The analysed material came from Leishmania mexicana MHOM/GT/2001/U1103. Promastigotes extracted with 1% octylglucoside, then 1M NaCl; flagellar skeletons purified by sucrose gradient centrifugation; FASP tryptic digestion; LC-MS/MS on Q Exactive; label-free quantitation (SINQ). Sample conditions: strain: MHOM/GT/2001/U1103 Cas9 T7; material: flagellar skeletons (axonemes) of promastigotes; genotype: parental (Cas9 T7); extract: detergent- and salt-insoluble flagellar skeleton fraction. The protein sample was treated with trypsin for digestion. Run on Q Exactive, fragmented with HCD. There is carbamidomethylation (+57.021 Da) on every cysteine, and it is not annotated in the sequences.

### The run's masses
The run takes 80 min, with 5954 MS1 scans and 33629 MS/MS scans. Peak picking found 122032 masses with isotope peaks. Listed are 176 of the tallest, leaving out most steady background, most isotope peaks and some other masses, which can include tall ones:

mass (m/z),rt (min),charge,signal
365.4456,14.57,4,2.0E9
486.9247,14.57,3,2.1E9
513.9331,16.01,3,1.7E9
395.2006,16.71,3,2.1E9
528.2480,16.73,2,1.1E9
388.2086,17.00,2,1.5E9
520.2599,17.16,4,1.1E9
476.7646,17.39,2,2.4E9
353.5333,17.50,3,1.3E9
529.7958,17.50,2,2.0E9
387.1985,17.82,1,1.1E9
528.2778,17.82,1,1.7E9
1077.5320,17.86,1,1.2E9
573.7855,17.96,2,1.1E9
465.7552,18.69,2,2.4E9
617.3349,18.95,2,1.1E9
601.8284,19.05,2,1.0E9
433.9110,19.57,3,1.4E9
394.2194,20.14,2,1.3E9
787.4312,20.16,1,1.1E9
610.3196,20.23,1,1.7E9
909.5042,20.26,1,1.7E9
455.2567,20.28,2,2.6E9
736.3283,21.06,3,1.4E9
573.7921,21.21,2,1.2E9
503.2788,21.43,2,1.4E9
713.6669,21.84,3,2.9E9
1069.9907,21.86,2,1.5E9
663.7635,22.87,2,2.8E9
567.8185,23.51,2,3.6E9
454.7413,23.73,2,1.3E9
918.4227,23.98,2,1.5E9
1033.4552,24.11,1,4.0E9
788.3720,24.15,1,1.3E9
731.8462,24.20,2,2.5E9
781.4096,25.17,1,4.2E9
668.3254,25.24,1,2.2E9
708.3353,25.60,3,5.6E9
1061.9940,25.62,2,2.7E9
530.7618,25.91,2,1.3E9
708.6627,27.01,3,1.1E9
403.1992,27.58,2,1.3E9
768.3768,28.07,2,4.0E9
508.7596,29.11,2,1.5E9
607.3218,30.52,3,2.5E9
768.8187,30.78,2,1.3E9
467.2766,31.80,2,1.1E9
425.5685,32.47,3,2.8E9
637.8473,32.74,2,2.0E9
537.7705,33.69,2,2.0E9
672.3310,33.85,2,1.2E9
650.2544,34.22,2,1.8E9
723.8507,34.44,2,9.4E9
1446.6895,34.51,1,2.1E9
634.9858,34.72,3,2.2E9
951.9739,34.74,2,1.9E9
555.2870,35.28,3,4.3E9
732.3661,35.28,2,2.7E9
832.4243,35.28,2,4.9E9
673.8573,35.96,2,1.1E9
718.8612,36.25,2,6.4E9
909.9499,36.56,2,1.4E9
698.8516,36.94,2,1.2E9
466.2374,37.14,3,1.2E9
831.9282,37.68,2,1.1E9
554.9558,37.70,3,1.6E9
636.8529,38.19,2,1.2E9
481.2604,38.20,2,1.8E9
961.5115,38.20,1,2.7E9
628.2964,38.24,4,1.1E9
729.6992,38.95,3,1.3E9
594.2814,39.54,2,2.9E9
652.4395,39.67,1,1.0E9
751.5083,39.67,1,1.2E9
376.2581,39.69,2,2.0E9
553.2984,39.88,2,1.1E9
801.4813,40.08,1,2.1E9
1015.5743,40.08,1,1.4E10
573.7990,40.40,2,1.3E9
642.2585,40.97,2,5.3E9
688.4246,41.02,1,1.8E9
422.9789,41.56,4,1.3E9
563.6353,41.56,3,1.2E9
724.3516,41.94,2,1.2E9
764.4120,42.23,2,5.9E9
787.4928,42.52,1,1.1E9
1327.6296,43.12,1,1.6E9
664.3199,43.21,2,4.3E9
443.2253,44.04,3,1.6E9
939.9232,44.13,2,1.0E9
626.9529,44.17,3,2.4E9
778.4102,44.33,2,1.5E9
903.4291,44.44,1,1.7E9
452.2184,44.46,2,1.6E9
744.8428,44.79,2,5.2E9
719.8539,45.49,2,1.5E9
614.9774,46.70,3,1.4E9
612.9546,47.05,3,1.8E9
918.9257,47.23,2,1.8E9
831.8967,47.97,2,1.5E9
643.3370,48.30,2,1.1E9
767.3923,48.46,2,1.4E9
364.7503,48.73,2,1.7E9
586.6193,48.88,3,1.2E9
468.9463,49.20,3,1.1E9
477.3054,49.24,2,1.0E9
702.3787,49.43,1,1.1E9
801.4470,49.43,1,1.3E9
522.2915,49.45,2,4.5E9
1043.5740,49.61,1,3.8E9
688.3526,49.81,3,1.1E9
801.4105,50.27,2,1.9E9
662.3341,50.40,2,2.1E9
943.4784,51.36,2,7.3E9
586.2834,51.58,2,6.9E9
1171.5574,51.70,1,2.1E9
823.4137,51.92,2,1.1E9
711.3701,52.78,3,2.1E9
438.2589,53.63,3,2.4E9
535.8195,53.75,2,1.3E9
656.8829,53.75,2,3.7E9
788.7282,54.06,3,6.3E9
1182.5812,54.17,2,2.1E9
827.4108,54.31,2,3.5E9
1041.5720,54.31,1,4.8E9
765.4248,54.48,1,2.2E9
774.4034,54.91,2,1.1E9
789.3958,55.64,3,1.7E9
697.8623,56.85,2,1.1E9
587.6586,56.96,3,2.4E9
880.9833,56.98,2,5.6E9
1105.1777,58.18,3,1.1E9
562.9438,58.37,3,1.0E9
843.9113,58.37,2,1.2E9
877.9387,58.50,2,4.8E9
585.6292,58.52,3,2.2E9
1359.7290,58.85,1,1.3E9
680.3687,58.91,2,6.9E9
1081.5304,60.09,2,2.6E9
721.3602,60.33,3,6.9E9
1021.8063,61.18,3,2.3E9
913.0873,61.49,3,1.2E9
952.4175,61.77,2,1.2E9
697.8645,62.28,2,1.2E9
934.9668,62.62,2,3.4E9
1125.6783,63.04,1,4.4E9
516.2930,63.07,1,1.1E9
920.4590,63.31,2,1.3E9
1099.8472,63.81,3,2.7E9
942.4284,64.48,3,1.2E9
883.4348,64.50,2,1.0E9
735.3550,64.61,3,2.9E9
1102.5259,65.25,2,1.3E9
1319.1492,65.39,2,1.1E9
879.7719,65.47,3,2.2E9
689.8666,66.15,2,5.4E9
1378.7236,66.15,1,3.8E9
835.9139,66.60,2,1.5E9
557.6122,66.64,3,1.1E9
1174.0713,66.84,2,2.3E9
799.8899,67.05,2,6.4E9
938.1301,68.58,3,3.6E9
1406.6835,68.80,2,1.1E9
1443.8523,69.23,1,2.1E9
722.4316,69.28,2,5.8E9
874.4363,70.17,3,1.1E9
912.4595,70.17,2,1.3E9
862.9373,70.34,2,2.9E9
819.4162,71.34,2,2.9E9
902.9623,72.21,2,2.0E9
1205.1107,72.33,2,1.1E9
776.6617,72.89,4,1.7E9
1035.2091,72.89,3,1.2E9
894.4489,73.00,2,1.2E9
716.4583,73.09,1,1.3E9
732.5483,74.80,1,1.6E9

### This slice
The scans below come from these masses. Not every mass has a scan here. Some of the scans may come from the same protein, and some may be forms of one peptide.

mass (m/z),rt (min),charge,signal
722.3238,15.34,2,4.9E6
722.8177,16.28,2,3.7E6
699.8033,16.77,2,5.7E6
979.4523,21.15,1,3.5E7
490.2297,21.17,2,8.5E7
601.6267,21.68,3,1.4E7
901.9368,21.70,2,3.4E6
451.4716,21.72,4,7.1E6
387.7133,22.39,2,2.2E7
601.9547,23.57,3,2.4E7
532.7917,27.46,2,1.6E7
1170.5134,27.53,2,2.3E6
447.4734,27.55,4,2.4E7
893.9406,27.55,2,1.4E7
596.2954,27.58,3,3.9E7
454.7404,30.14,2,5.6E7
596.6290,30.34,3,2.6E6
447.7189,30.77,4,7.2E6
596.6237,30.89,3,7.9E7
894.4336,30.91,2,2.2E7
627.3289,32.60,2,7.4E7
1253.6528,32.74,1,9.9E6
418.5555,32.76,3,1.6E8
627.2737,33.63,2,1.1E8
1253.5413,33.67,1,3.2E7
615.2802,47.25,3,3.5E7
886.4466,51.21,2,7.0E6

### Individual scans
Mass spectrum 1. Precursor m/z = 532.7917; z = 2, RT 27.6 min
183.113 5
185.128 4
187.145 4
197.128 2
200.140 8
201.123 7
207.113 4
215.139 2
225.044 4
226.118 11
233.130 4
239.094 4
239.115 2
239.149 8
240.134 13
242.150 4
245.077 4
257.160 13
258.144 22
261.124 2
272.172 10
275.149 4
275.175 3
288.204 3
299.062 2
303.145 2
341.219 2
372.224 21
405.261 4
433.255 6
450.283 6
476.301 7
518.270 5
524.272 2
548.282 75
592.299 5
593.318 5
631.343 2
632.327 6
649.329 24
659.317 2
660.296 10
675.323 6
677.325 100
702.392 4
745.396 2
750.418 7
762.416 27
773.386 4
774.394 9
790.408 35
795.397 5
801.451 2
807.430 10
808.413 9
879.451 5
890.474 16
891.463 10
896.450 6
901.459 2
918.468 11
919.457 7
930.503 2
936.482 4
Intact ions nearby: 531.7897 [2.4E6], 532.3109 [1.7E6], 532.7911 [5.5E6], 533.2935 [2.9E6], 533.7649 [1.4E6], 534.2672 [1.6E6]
Call: RYLDELQK 99%
Fragment annotation: b5 at 677.325 | b4 at 548.282 | b6 at 790.408 | a6 at 762.416 | a5 at 649.329 | y2-NH3 at 258.144 | a7 at 890.474 | y2-H2O at 257.160 | b7 at 918.468 | b5-NH3 at 660.296 | y5 at 632.327 | b3 at 433.255 | a3 at 405.261 | internal DE at 245.077 | internal LQ at 242.150 | b6-NH3 at 773.386 | y2 at 275.175 | precursor-NH3²⁺ at 524.272 | b2-NH3 at 303.145 | b5-H2O at 659.317

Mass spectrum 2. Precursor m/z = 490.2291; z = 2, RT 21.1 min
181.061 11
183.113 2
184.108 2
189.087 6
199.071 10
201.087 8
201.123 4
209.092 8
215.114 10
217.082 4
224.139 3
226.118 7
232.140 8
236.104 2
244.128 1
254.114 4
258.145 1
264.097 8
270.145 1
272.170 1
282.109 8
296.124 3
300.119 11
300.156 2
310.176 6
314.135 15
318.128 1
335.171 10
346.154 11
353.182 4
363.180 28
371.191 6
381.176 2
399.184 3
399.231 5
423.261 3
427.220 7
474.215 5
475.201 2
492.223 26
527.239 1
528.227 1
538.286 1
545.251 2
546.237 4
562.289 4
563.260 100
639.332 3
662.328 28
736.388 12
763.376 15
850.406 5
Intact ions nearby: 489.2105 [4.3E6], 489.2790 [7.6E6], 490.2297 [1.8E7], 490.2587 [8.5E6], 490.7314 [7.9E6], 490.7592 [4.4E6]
Call: ESTVAEMGR 99%
Fragment annotation: y5 at 563.260 | y3 at 363.180 | y6 at 662.328 | y4 at 492.223 | y7 at 763.376 | b3-H2O at 300.119 | y3-NH3 at 346.154 | y2-NH3 at 215.114 | b2-H2O at 199.071 | internal AE at 201.087 | y2 at 232.140 | a2 at 189.087 | y8 at 850.406 | y4-H2O at 474.215 | internal TV at 201.123 | b2 at 217.082 | y5-NH3 at 546.237 | b4-H2O at 399.184 | internal VAE at 300.156 | y4-NH3 at 475.201 | internal TV-H2O at 183.113 | y5-H2O at 545.251 | b3 at 318.128
Looks chimeric with: DKPTDLYK (2+, m/z 490.26): b2 at 244.128 | y2 at 310.176 | y3 at 423.261 | y4 at 538.286 | y5 at 639.332 | y6 at 736.388

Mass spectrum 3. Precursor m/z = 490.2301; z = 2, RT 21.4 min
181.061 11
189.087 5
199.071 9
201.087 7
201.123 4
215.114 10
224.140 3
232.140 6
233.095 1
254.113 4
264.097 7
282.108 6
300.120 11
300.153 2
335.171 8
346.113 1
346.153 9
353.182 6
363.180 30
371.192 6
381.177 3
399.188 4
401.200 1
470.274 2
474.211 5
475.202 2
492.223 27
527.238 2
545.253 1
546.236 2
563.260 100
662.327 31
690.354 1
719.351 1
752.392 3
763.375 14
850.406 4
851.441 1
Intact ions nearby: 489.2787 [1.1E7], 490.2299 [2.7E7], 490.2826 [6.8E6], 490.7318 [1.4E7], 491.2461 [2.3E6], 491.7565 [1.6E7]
Same precursor as scan 2 and at about the same time. The peaks in common include that scan's y2, y3, y4, y5, y6, y7 and y8.
Call: ESTVAEMGR 99%
Fragment annotation: y5 at 563.260 | y6 at 662.327 | y3 at 363.180 | y4 at 492.223 | y7 at 763.375 | b3-H2O at 300.120 | y2-NH3 at 215.114 | y3-NH3 at 346.153 | b2-H2O at 199.071 | internal AE at 201.087 | y2 at 232.140 | a2 at 189.087 | y4-H2O at 474.211 | y8 at 850.406 | internal TV at 201.123 | b4-H2O at 399.188 | internal VAE at 300.153 | y5-NH3 at 546.236 | y5-H2O at 545.253 | internal TVAE at 401.200

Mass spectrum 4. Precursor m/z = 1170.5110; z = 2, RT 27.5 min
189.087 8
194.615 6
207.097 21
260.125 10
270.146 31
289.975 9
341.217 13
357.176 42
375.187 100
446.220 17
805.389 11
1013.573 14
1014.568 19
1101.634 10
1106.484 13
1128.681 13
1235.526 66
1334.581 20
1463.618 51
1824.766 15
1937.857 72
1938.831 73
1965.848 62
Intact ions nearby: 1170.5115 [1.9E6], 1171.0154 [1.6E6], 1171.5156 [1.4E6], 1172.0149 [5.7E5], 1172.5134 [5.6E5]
Call: METERESAATEVEGSSEAAPATS 90%
Fragment annotation: y4 at 375.187 | b11 at 1235.526 | b19 at 1965.848 | b13 at 1463.618 | y4-H2O at 357.176 | internal PAT at 270.146 | y2 at 207.097 | b12 at 1334.581 | y5 at 446.220 | b10 at 1106.484 | y3-H2O at 260.125 | y2-H2O at 189.087

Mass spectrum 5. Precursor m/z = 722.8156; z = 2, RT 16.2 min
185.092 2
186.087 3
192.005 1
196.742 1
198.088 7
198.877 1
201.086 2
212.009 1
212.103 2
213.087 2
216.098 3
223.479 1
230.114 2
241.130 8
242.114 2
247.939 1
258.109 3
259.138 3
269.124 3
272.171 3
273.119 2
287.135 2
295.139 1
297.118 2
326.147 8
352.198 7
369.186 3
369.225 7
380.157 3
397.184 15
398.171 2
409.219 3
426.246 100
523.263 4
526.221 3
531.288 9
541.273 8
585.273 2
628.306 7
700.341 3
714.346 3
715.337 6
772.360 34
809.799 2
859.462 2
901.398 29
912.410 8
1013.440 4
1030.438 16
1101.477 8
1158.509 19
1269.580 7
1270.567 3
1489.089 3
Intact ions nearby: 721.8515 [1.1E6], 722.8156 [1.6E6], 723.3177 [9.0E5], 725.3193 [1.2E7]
Call: GAGTGAEEGSSN[Deamidated]GPPR 99%
Fragment annotation: y4 at 426.246 | y8 at 772.360 | y9 at 901.398 | y12 at 1158.509 | y10 at 1030.438 | b6-H2O at 397.184 | y5 at 541.273 | y11 at 1101.477 | b5-H2O at 326.147 | y3-NH3 at 352.198 | y6 at 628.306 | internal GTG-H2O at 198.088 | y3 at 369.225 | y7 at 715.337 | b4-H2O at 269.124 | internal GAE at 258.109 | b3 at 186.087 | a4 at 259.138 | y4-NH3 at 409.219 | y2 at 272.171 | internal GTG at 216.098 | b7-H2O at 526.221 | b4 at 287.135 | internal AGT-H2O at 212.103 | internal AGT at 230.114 | internal AE at 201.086

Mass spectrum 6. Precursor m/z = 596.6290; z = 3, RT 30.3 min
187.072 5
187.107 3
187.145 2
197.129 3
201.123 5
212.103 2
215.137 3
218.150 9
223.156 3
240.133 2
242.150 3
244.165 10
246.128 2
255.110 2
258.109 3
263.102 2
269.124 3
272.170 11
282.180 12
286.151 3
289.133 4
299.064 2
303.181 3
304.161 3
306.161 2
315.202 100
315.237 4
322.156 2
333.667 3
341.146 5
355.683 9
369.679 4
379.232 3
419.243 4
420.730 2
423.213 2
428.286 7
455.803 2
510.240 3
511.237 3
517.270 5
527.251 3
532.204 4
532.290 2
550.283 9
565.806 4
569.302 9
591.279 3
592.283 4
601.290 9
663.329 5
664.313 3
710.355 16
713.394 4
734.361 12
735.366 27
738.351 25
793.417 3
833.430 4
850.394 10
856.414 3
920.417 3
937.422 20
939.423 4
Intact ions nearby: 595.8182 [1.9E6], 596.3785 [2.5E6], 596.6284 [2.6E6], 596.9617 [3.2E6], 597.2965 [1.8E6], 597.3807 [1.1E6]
Call: TVDREHISN[Deamidated]GQMIMR 90%
Fragment annotation: y6 at 735.366 | b6 at 738.351 | y8 at 937.422 | a6 at 710.355 | y7 at 850.394 | b5 at 601.290 | y4 at 550.283 | b2 at 201.123 | b7-H2O at 833.430 | y2-NH3 at 289.133 | y3 at 419.243 | b6²⁺ at 369.679 | b9²⁺ at 527.251 | y2 at 306.161

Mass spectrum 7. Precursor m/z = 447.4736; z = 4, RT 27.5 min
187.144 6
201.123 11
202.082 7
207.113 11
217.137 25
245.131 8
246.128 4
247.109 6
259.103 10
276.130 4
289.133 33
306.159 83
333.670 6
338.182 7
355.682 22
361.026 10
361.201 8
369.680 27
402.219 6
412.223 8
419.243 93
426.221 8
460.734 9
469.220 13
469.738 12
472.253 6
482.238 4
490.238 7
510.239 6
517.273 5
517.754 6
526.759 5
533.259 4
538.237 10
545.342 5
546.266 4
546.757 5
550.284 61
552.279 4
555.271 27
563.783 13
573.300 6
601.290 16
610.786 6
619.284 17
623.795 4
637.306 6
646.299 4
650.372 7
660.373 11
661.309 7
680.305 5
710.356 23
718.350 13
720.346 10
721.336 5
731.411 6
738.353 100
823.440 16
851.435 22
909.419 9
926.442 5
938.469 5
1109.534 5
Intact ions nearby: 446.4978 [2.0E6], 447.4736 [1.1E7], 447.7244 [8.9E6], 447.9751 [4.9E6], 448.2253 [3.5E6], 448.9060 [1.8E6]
Compared with scan 6, the neutral mass is about 1.00 Da lighter. Shared peaks include that scan's b2, b5, b6, b6²⁺, y2, y3 and y4. Moved by the same mass, divided by the ion's charge: that scan's b9²⁺ to 526.759.
Call: TVDREHISNGQMIMR 99%
Fragment annotation: b6 at 738.353 | y3 at 419.243 | y2 at 306.159 | y4 at 550.284 | y2-NH3 at 289.133 | b10²⁺ at 555.271 | b6²⁺ at 369.680 | internal MI-CO at 217.137 | a6 at 710.356 | b7 at 851.435 | a7 at 823.440 | b5 at 601.290 | b8²⁺ at 469.738 | b2 at 201.123 | internal DREH at 538.237 | internal SNG at 259.103 | b6-H2O at 720.346 | b8-H2O²⁺ at 460.734 | b7²⁺ at 426.221 | internal MI at 245.131 | y5-NH3 at 661.309 | internal SN at 202.082 | internal HIS at 338.182 | b4 at 472.253 | a5 at 573.300 | b9-H2O²⁺ at 517.754 | b11-NH3²⁺ at 610.786 | y3-NH3 at 402.219 | b9²⁺ at 526.759 | b10-NH3²⁺ at 546.757 | b8 at 938.469 | b10 at 1109.534 | b10-H2O²⁺ at 546.266 | y4-NH3 at 533.259

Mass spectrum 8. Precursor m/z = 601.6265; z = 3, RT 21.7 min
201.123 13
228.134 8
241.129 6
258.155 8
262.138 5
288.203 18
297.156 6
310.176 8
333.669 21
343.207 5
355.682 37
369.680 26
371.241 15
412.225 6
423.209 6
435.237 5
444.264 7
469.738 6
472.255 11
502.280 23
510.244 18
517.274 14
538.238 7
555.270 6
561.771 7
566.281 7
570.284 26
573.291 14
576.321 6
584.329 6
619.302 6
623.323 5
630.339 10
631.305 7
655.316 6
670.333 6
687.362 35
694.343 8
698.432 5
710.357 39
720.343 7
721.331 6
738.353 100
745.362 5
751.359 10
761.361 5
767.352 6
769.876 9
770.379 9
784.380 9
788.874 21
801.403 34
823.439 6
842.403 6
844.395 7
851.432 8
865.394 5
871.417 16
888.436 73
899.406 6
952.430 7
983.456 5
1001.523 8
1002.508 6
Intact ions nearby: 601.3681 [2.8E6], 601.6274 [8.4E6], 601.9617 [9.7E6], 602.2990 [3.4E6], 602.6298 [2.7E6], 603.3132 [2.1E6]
Against scan 7, this peptide measures about 15.99 Da heavier. The peaks in common include that scan's b2, b4, b6, b6²⁺, b7, b8²⁺ and b10²⁺. Moved by the same mass: scan 7's y3 to 435.237, y4 to 566.281.
Call: TVDREHISNGQMIM[Oxidation]R 90% / TVDREHISNGQM[Oxidation]IMR 10%
The site of the modification is ambiguous.
Fragment annotation (first sequence): b6 at 738.353 | y8-CH4SO at 888.436 | a6 at 710.357 | y6-CH4SO at 687.362 | y7-CH4SO at 801.403 | b6²⁺ at 369.680 | y4-CH4SO at 502.280 | y3-CH4SO at 371.241 | b2 at 201.123 | b4 at 472.255 | y6 at 751.359 | y5-CH4SO at 630.339 | y9-CH4SO at 1001.523 | b7 at 851.432 | y5 at 694.343 | y2-CH4SO at 258.155 | b6-H2O at 720.343 | y8 at 952.430 | internal DREH at 538.238 | y4 at 566.281 | b10²⁺ at 555.270 | b11²⁺ at 619.302 | y14-H2O²⁺ at 842.403 | b8²⁺ at 469.738 | a7 at 823.439 | b6-NH3 at 721.331 | internal REH at 423.209 | y3 at 435.237 | y7 at 865.394

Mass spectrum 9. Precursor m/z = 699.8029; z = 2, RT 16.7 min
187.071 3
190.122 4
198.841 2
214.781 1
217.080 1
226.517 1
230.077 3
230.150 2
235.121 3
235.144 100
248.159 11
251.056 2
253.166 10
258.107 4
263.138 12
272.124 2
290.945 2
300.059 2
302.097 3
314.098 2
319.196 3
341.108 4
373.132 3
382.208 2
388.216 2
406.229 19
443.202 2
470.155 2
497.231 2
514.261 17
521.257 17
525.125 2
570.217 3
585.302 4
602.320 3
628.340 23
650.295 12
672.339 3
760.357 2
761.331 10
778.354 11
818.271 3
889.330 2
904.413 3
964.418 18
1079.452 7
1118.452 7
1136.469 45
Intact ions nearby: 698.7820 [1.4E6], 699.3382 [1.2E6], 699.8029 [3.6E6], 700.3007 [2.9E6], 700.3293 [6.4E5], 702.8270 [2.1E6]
Call: YVGDGEQEDSATK 99%
Fragment annotation: a2 at 235.144 | y11 at 1136.469 | y4 at 406.229 | y9 at 964.418 | y5 at 521.257 | b2 at 263.138 | y6 at 650.295 | y2 at 248.159 | y7 at 778.354 | y7-NH3 at 761.331 | y11-H2O at 1118.452 | y10 at 1079.452 | internal EQ at 258.107 | internal QED at 373.132 | y3 at 319.196 | internal GE at 187.071 | internal DGE at 302.097 | internal GDG at 230.077 | y4-H2O at 388.216 | y2-H2O at 230.150 | internal VGD at 272.124

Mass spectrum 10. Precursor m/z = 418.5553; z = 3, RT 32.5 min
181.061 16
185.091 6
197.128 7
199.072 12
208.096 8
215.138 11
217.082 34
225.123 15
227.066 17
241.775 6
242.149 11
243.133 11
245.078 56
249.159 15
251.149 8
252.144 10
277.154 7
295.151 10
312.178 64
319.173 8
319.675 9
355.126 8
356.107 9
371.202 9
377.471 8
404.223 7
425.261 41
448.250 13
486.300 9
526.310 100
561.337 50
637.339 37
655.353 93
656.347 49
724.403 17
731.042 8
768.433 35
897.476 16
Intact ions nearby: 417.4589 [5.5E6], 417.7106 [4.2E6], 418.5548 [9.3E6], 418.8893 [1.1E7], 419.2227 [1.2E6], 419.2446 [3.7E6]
Call: LQDELETLHR 99%
Fragment annotation: y4 at 526.310 | y5 at 655.353 | y2 at 312.178 | internal DE at 245.078 | y3 at 425.261 | y5-H2O at 637.339 | y6 at 768.433 | internal DE-CO at 217.082 | internal DE-H2O at 227.066 | y7 at 897.476 | b2-NH3 at 225.123 | internal EL at 243.133 | b2 at 242.149 | internal TL at 215.138 | y2-NH3 at 295.151 | internal LH at 251.149 | y5-H2O²⁺ at 319.173 | internal TL-H2O at 197.128

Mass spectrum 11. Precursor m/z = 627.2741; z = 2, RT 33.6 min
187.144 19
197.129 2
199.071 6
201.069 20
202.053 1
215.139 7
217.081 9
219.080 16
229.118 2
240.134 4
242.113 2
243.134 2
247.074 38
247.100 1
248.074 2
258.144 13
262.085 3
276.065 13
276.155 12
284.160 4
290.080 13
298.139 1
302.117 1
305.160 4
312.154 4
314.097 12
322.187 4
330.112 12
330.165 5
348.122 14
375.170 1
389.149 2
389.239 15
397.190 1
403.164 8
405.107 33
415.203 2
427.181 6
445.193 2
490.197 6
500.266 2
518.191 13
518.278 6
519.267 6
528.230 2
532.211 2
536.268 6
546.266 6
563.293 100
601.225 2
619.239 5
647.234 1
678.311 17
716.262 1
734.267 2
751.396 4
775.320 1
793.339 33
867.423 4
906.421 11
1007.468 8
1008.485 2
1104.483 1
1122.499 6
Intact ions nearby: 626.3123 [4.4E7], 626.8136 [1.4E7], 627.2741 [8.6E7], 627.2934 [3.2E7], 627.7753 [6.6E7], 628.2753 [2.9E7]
Call: MDTIDCEIEK 99%
Fragment annotation: b2 at 247.074 | y6 at 793.339 | internal DCE at 405.107 | y5 at 678.311 | a2 at 219.080 | y3 at 389.239 | b3 at 348.122 | internal IDCE at 518.191 | y2-H2O at 258.144 | b3-H2O at 330.112 | y2 at 276.155 | y7 at 906.421 | internal CEI at 403.164 | y8 at 1007.468 | y4 at 518.278 | y9 at 1122.499 | internal TIDC at 490.197 | internal DTI at 330.165 | internal DTI-H2O at 312.154 | internal IDC at 389.149 | internal DTID at 445.193 | y4-H2O at 500.266 | y6-H2O at 775.320 | y9-H2O at 1104.483

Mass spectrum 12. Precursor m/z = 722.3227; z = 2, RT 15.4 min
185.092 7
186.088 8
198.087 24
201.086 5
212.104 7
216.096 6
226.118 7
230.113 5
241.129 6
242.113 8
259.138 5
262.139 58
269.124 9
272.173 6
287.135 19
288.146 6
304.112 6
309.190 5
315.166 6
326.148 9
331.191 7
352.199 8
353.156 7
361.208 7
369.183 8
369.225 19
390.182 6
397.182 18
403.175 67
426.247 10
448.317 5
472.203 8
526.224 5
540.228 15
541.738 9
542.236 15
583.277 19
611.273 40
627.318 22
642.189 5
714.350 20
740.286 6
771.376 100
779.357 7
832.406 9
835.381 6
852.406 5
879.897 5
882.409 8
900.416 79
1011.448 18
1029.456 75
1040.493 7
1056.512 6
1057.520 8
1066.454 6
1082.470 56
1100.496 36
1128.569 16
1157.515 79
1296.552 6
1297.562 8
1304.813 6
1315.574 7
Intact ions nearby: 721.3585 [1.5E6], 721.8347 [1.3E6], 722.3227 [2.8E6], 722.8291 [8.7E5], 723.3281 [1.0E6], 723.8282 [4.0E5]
Relative to scan 5, the neutral mass is about 0.99 Da lighter. Recurring here: scan 5's b3, b4, y2, y3 and y4. Shifted by that mass: scan 5's y6 to 627.318, y7 to 714.350, y8 to 771.376, y9 to 900.416, y10 to 1029.456.
Call: GAGTGAEEGSSNGPPR 90%
Fragment annotation: y8 at 771.376 | y9 at 900.416 | y12 at 1157.515 | y10 at 1029.456 | y11-H2O at 1082.470 | y11 at 1100.496 | internal GTG-H2O at 198.087 | y6 at 627.318 | y7 at 714.350 | b4 at 287.135 | y3 at 369.225 | y10-H2O at 1011.448 | b6-H2O at 397.182 | y11-NH3²⁺ at 542.236 | y4 at 426.247 | b4-H2O at 269.124 | y11-H2O²⁺ at 541.738 | b5-H2O at 326.148 | y14-H2O at 1297.562 | y9-H2O at 882.409 | y3-NH3 at 352.199 | b3 at 186.088 | y14 at 1315.574 | internal AGT-H2O at 212.104 | internal GTG at 216.096 | y2 at 272.173 | internal AE at 201.086 | internal AGT at 230.113 | b7-H2O at 526.224 | a4 at 259.138
Looks chimeric with: RMDHAPATSDVDK (2+, m/z 721.84): y2 at 262.139 | b2 at 288.146 | y3 at 361.208 | b3 at 403.175 | b5 at 611.273 | b7 at 779.357 | y8 at 832.406 | y10 at 1040.493

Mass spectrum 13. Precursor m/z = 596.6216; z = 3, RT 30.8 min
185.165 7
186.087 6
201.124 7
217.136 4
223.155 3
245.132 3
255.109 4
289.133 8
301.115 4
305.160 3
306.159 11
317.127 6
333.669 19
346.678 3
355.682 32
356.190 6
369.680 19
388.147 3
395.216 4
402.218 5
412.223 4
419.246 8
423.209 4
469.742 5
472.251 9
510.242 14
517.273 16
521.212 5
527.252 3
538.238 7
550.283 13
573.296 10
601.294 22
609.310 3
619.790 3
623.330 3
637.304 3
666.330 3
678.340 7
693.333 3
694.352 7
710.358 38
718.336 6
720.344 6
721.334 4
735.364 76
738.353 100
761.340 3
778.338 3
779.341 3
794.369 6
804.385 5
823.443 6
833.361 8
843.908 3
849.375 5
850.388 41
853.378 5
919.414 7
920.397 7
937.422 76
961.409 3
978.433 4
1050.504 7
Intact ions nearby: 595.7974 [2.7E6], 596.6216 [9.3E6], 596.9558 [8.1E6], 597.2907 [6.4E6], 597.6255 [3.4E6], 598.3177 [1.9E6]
Same precursor as scan 6 and at about the same time. Recurring here: scan 6's b6²⁺, b9²⁺, y2, y3, y4, y6, y7 and y8.
Call: TVDREHISN[Deamidated]GQMIMR 99%
Fragment annotation: b6 at 738.353 | y8 at 937.422 | y6 at 735.364 | y7 at 850.388 | a6 at 710.358 | b5 at 601.294 | b6²⁺ at 369.680 | y4 at 550.283 | y2 at 306.159 | a5 at 573.296 | b4 at 472.251 | y2-NH3 at 289.133 | y3 at 419.246 | y7-NH3 at 833.361 | y8-NH3 at 920.397 | y9 at 1050.504 | b2 at 201.124 | y5 at 678.340 | internal DREH at 538.238 | y8-H2O at 919.414 | internal GQM at 317.127 | b6-H2O at 720.344 | y13²⁺ at 794.369 | y6-NH3 at 718.336 | internal GQ at 186.087 | b8²⁺ at 469.742 | y3-NH3 at 402.218 | internal MI-CO at 217.136 | internal N[Deamidated]GQ at 301.115 | b6-NH3 at 721.334 | internal REH at 423.209 | internal MI at 245.132 | b11²⁺ at 619.790 | internal SN[Deamidated]GQ at 388.147 | y14²⁺ at 843.908 | b9²⁺ at 527.252

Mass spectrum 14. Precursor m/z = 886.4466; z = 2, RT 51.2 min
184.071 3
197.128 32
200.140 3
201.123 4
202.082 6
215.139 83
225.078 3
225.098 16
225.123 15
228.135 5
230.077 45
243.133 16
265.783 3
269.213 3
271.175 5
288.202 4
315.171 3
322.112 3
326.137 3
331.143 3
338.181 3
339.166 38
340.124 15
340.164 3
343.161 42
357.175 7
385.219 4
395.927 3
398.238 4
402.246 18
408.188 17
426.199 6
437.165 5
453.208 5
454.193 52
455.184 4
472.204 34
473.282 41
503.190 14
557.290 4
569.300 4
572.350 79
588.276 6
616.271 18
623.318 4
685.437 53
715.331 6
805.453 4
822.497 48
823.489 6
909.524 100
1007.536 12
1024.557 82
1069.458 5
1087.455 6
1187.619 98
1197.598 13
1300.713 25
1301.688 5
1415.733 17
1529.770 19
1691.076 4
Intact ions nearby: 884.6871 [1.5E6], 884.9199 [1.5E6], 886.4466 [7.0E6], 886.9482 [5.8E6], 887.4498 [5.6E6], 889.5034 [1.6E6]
Call: EINDLYDSHIVANLR 90%
Fragment annotation: y8 at 909.524 | y10 at 1187.619 | a2 at 215.139 | y9 at 1024.557 | y5 at 572.350 | y6 at 685.437 | b4-H2O at 454.193 | y7 at 822.497 | internal ND at 230.077 | internal IND at 343.161 | y4 at 473.282 | b3-H2O at 339.166 | b4 at 472.204 | y11 at 1300.713 | y13 at 1529.770 | y3 at 402.246 | y12 at 1415.733 | internal SH at 225.098 | b2 at 243.133 | b2-H2O at 225.123 | internal DSH at 340.124 | internal YDSH at 503.190 | y9-NH3 at 1007.536 | b3 at 357.175 | b9 at 1087.455 | internal ND-CO at 202.082 | internal DSHI at 453.208 | b9-H2O at 1069.458 | y2-NH3 at 271.175 | internal IN at 228.135 | y3-NH3 at 385.219 | y2 at 288.202 | internal IVAN at 398.238 | b4-NH3 at 455.184 | internal SHI at 338.181 | internal DSH-H2O at 322.112 | internal IN-CO at 200.140

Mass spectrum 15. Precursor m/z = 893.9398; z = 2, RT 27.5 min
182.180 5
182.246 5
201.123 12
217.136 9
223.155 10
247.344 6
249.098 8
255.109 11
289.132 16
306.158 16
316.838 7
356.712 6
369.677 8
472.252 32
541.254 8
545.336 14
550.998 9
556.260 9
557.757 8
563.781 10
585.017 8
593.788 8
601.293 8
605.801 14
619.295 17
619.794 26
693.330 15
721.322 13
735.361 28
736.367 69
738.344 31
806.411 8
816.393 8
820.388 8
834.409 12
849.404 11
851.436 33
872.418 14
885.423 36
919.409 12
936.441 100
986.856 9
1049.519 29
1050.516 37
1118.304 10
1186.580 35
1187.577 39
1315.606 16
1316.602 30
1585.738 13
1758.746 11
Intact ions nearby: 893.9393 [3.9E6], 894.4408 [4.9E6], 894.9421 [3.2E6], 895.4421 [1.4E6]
Same neutral mass as scan 7, at another charge and at about the same time. Recurring here: that scan's b2, b4, b5, b6, b7 and y2.
Call: TVDREHISNGQMIMR 99%
Fragment annotation: y8 at 936.441 | y12²⁺ at 736.367 | y10 isotope at 1187.577 | y9 isotope at 1050.516 | precursor-NH3²⁺ at 885.423 | y10 at 1186.580 | b7 at 851.436 | b4 at 472.252 | b6 at 738.344 | y9 at 1049.519 | y6 at 735.361 | b11²⁺ isotope at 619.794 | b11²⁺ at 619.295 | y11 at 1315.606 | y2-NH3 at 289.132 | y2 at 306.158 | b6-NH3 at 721.322 | b2 at 201.123 | y8-NH3 at 919.409 | b7-NH3 at 834.409 | y7 at 849.404 | b5 at 601.293 | y10²⁺ at 593.788

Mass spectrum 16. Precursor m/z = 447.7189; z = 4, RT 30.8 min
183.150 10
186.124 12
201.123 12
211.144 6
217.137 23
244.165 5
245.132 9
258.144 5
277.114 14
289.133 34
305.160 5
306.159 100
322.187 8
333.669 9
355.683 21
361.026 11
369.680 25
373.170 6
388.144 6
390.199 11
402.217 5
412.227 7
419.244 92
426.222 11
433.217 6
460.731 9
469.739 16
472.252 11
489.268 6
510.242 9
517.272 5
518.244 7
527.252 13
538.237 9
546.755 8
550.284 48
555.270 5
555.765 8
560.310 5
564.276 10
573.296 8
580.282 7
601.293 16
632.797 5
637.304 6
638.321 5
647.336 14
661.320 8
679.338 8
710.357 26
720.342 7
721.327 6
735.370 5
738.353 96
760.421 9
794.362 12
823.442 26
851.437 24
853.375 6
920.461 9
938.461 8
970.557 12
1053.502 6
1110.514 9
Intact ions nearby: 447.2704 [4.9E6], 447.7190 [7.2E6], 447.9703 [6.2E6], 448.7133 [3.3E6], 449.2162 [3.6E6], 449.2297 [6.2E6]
Same neutral mass as scan 13, at another charge and at about the same time. Recurring here: scan 13's b6, b6²⁺, b8²⁺, b9²⁺, y2, y3, y4 and y6.
Call: TVDREHISN[Deamidated]GQMIMR 99%
Fragment annotation: y2 at 306.159 | b6 at 738.353 | y3 at 419.244 | y4 at 550.284 | y2-NH3 at 289.133 | a7 at 823.442 | a6 at 710.357 | b6²⁺ at 369.680 | b7 at 851.437 | internal MI-CO at 217.137 | b8²⁺ at 469.739 | b5 at 601.293 | b9²⁺ at 527.252 | b2 at 201.123 | b7²⁺ at 426.222 | b4 at 472.252 | b10 at 1110.514 | internal DREH at 538.237 | b8-H2O²⁺ at 460.731 | internal MI at 245.132 | b8-H2O at 920.461 | a5 at 573.296 | b10-H2O²⁺ at 546.755 | b10²⁺ at 555.765 | y5-NH3 at 661.320 | b8 at 938.461 | b9-H2O²⁺ at 518.244 | b6-H2O at 720.342 | internal ISN[Deamidated]G at 373.170 | b6-NH3 at 721.327 | b9 at 1053.502 | internal SN[Deamidated]GQ at 388.144 | y6 at 735.370 | y3-NH3 at 402.217

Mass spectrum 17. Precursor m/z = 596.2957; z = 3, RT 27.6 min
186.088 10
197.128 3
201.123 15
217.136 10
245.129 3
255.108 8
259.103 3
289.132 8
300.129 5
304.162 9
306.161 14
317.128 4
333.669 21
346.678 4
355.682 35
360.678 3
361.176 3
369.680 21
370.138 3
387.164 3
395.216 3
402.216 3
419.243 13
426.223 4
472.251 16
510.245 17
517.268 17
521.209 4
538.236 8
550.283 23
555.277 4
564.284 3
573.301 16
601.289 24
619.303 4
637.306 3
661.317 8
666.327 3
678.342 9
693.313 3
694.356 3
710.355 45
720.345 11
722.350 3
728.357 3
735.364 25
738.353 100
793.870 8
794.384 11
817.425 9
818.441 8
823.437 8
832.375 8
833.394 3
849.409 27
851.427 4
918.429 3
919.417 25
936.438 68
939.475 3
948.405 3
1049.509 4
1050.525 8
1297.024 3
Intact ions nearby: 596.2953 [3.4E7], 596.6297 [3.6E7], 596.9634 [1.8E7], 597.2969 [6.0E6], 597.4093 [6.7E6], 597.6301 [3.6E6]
The same neutral mass as scan 7, in a different charge state and at about the same time. Recurring here: that scan's b6, b6²⁺, b7, b7²⁺, b10²⁺, y2, y3 and y4.
Call: TVDREHISNGQMIMR 99%
Fragment annotation: b6 at 738.353 | y8 at 936.438 | a6 at 710.355 | y7 at 849.409 | y8-NH3 at 919.417 | y6 at 735.364 | b5 at 601.289 | y4 at 550.283 | b6²⁺ at 369.680 | b4 at 472.251 | a5 at 573.301 | b2 at 201.123 | y2 at 306.161 | y3 at 419.243 | b6-H2O at 720.345 | internal MI-CO at 217.136 | internal GQ at 186.088 | y5 at 678.342 | y2-NH3 at 289.132 | y13²⁺ at 793.870 | internal DREH at 538.236 | y7-NH3 at 832.375 | y5-NH3 at 661.317 | a7 at 823.437 | internal NGQ at 300.129 | b11²⁺ at 619.303 | b10²⁺ at 555.277 | internal GQM at 317.128 | b7 at 851.427 | y9 at 1049.509 | b7²⁺ at 426.223 | internal SNGQ at 387.164 | y8-H2O at 918.429 | internal SNG at 259.103 | y3-NH3 at 402.216 | internal MI at 245.129 | b6-H2O²⁺ at 360.678

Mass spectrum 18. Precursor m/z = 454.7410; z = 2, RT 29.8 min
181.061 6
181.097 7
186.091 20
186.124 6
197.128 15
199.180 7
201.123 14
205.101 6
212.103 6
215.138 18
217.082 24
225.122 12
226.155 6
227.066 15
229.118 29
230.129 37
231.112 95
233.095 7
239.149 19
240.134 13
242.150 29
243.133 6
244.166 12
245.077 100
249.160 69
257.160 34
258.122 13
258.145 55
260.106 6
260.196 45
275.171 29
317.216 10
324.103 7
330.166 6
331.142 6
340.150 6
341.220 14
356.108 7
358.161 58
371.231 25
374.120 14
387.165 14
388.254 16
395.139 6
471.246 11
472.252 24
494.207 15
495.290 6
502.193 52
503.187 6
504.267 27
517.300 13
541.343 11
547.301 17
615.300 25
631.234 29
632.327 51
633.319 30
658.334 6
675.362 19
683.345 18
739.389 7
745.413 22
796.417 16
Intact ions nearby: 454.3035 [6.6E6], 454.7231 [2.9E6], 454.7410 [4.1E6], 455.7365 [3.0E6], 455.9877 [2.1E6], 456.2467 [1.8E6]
Call: YLDELQK 98%
Fragment annotation: a2 at 249.160 | internal LDE at 358.161 | y2-NH3 at 258.145 | y5 at 632.327 | y2-H2O at 257.160 | y2 at 275.171 | y3-NH3 at 371.231 | y5-NH3 at 615.300 | y6 at 745.413 | y3 at 388.254 | y4 at 517.300 | internal LDEL at 471.246 | internal LDE-H2O at 340.150

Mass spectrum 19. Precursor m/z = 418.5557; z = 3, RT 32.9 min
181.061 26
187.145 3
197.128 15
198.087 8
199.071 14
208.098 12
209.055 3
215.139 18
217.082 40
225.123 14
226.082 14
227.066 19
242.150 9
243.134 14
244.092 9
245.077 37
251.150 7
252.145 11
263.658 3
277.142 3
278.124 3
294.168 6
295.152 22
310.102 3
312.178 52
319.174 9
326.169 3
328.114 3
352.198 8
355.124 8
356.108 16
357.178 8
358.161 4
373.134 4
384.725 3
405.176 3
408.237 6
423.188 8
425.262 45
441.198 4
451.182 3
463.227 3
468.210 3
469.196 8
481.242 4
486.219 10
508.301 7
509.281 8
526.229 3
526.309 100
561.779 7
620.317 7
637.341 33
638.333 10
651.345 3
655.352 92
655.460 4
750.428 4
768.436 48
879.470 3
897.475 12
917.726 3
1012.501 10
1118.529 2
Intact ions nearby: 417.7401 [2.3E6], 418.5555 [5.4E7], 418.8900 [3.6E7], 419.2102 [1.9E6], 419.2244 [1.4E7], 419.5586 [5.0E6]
Same precursor as scan 10 and at about the same time. Shared peaks include scan 10's b2, y2, y3, y4, y5, y6 and y7.
Call: LQDELETLHR 99%
Fragment annotation: y4 at 526.309 | y5 at 655.352 | y2 at 312.178 | y6 at 768.436 | y3 at 425.262 | internal DE-CO at 217.082 | internal DE at 245.077 | y5-H2O at 637.341 | y2-NH3 at 295.152 | internal DE-H2O at 227.066 | internal TL at 215.139 | internal TL-H2O at 197.128 | b2-NH3 at 225.123 | internal EL at 243.134 | y7 at 897.475 | b4 at 486.219 | y8 at 1012.501 | y5-H2O²⁺ at 319.174 | internal QD at 244.092 | b2 at 242.150 | b3 at 357.178 | internal TLH at 352.198 | internal QDE-H2O at 355.124 | b4-NH3 at 469.196 | y4-NH3 at 509.281 | internal LH at 251.150 | y9-H2O²⁺ at 561.779 | y4-H2O at 508.301 | y2-H2O at 294.168 | y3-NH3 at 408.237 | y6-H2O at 750.428 | internal QDE at 373.134 | internal DEL at 358.161 | internal ETLH at 481.242 | y7-H2O at 879.470 | b4-H2O at 468.210 | y4²⁺ at 263.658 | internal TL-CO at 187.145 | y6²⁺ at 384.725

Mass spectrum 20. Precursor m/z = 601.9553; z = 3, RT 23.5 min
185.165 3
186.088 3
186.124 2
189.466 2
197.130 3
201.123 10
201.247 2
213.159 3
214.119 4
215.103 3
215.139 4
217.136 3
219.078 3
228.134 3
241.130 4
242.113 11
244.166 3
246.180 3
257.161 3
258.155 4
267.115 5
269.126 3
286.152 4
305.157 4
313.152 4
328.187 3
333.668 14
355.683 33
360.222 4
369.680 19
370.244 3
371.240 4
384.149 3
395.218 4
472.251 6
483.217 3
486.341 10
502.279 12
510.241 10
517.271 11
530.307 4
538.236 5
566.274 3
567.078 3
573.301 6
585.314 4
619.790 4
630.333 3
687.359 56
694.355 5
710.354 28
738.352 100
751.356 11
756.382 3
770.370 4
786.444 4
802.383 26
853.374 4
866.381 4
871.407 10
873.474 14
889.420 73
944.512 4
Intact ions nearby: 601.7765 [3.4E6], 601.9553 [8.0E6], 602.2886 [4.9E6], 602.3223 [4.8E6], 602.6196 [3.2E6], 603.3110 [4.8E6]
Call: TVDREHISN[Deamidated]GQM[Oxidation]IMR 35% / TVDREHISN[Deamidated]GQMIM[Oxidation]R 25% / other 40%
The site of the modification is ambiguous.
Fragment annotation (first sequence): b6 at 738.352 | y8-CH4SO at 889.420 | y6-CH4SO at 687.359 | a6 at 710.354 | y7-CH4SO at 802.383 | b6²⁺ at 369.680 | y4-CH4SO at 502.279 | y6 at 751.356 | b2 at 201.123 | b4 at 472.251 | internal DREH at 538.236 | y7 at 866.381 | b11²⁺ at 619.790 | y4 at 566.274

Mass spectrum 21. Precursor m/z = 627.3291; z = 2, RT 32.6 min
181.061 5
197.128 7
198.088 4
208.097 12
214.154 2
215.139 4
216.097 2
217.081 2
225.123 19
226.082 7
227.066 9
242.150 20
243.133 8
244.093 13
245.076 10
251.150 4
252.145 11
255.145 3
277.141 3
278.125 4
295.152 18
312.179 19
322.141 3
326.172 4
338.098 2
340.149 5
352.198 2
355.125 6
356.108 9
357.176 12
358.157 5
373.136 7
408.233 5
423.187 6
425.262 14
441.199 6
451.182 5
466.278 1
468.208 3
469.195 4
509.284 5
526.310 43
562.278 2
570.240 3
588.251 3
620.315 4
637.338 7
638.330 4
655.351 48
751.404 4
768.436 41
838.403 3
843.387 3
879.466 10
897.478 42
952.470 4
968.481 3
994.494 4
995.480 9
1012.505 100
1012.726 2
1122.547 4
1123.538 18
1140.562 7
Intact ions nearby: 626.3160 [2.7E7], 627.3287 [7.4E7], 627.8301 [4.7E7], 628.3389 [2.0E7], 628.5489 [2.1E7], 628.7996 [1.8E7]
Same neutral mass as scan 10, in a different charge state and at about the same time. The peaks in common include that scan's b2, y2, y3, y4, y5, y6 and y7.
Call: LQDELETLHR 99%
Fragment annotation: y8 at 1012.505 | y5 at 655.351 | y4 at 526.310 | y7 at 897.478 | y6 at 768.436 | b2 at 242.150 | b2-NH3 at 225.123 | y2 at 312.179 | y9-NH3 at 1123.538 | y2-NH3 at 295.152 | y3 at 425.262 | internal QD at 244.093 | b3 at 357.176 | internal DE at 245.076 | y7-H2O at 879.466 | internal DE-H2O at 227.066 | y8-NH3 at 995.480 | internal EL at 243.133 | y5-H2O at 637.338 | y9 at 1140.562 | internal TL-H2O at 197.128 | internal QDE at 373.136 | internal QDE-H2O at 355.125 | y4-NH3 at 509.284 | b3-NH3 at 340.149 | y3-NH3 at 408.233 | b4-NH3 at 469.195 | y8-H2O at 994.494 | y5-NH3 at 638.330 | y6-NH3 at 751.404 | internal LH at 251.150 | internal TL at 215.139 | y9-H2O at 1122.547 | b4-H2O at 468.208 | internal DE-CO at 217.081 | internal QD-CO at 216.097 | a2 at 214.154 | internal TLH at 352.198

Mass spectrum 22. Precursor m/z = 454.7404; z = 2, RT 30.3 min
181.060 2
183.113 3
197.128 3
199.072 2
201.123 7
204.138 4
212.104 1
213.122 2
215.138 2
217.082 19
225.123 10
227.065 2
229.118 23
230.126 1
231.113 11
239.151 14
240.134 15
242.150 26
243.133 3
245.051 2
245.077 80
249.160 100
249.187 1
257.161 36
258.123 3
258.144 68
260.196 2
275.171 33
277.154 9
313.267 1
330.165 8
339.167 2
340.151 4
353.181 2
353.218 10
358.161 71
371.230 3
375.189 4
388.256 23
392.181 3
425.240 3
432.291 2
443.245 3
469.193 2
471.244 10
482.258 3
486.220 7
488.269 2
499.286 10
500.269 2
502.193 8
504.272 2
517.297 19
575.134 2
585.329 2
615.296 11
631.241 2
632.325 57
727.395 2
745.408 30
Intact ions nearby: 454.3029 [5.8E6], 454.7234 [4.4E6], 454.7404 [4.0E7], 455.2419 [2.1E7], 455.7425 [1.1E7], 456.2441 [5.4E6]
Same precursor as scan 18 and at about the same time. Shared peaks include scan 18's y2, y3, y4, y5 and y6.
Call: YLDELQK 99%
Fragment annotation: a2 at 249.160 | internal DE at 245.077 | internal LDE at 358.161 | y2-NH3 at 258.144 | y5 at 632.325 | y2-H2O at 257.161 | y2 at 275.171 | y6 at 745.408 | internal LQ at 242.150 | y3 at 388.256 | internal LD at 229.118 | y4 at 517.297 | internal DE-CO at 217.082 | y5-NH3 at 615.296 | y4-H2O at 499.286 | internal EL-H2O at 225.123 | internal LDEL at 471.244 | b2 at 277.154 | internal LD-CO at 201.123 | internal DELQ at 486.220 | internal LDE-H2O at 340.151 | y3-NH3 at 371.230 | internal EL at 243.133 | b3 at 392.181 | internal EL-CO at 215.138 | internal DE-H2O at 227.065 | y4-NH3 at 500.269 | y6-H2O at 727.395

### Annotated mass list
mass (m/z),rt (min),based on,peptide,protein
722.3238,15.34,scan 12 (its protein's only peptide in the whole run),GAGTGAEEGSSNGPPR,Uncharacterized protein (E9AJC5) (rests on one peptide)
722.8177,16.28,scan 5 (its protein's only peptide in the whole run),GAGTGAEEGSSN[Deamidated]GPPR,Uncharacterized protein (E9AJC5) (rests on one peptide)
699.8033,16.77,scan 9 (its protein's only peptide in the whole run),YVGDGEQEDSATK,DNA repair protein (E9AZN8) (rests on one peptide)
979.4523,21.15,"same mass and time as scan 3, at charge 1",ESTVAEMGR,Uncharacterized protein (E9AZ25)
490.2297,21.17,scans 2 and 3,ESTVAEMGR,Uncharacterized protein (E9AZ25)
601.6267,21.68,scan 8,TVDREHISNGQMIM[Oxidation]R (site uncertain),Uncharacterized protein (E9AZ25)
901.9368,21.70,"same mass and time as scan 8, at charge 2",TVDREHISNGQMIM[Oxidation]R (site uncertain),Uncharacterized protein (E9AZ25)
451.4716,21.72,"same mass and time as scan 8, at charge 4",TVDREHISNGQMIM[Oxidation]R (site uncertain),Uncharacterized protein (E9AZ25)
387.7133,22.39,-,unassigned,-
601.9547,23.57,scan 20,TVDREHISN[Deamidated]GQM[Oxidation]IMR (only a guess),"Uncharacterized protein (E9AZ25), if the peptide is right"
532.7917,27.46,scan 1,RYLDELQK,Uncharacterized protein (E9AZ25)
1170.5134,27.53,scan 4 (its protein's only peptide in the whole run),METERESAATEVEGSSEAAPATS,"33 kDa inner dynein arm light chain, axonemal,putative (E9B3V2) (rests on one peptide)"
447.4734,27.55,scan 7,TVDREHISNGQMIMR,Uncharacterized protein (E9AZ25)
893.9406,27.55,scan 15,TVDREHISNGQMIMR,Uncharacterized protein (E9AZ25)
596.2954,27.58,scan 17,TVDREHISNGQMIMR,Uncharacterized protein (E9AZ25)
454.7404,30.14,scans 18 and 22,YLDELQK,Uncharacterized protein (E9AZ25)
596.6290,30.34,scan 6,TVDREHISN[Deamidated]GQMIMR,Uncharacterized protein (E9AZ25)
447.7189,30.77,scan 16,TVDREHISN[Deamidated]GQMIMR,Uncharacterized protein (E9AZ25)
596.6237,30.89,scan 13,TVDREHISN[Deamidated]GQMIMR,Uncharacterized protein (E9AZ25)
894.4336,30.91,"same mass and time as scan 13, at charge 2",TVDREHISN[Deamidated]GQMIMR,Uncharacterized protein (E9AZ25)
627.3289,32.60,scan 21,LQDELETLHR,Uncharacterized protein (E9AZ25)
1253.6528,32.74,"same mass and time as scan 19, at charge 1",LQDELETLHR,Uncharacterized protein (E9AZ25)
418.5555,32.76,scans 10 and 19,LQDELETLHR,Uncharacterized protein (E9AZ25)
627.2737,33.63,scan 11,MDTIDCEIEK,Uncharacterized protein (E9AZ25)
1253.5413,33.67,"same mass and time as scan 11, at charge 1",MDTIDCEIEK,Uncharacterized protein (E9AZ25)
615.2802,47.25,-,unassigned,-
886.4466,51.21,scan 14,EINDLYDSHIVANLR,Uncharacterized protein (E9AZ25)

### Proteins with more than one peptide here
- Scans 1, 2, 3, 6, 7, 8, 10, 11, 13, 14, 15, 16, 17, 18, 19, 21 and 22: 7 peptides of Uncharacterized protein (LMXM_27_1220, E9AZ25). These scans cover residues 326-350, 363-371 and 378-410 of its 416 residues. Scan 20 may belong here too.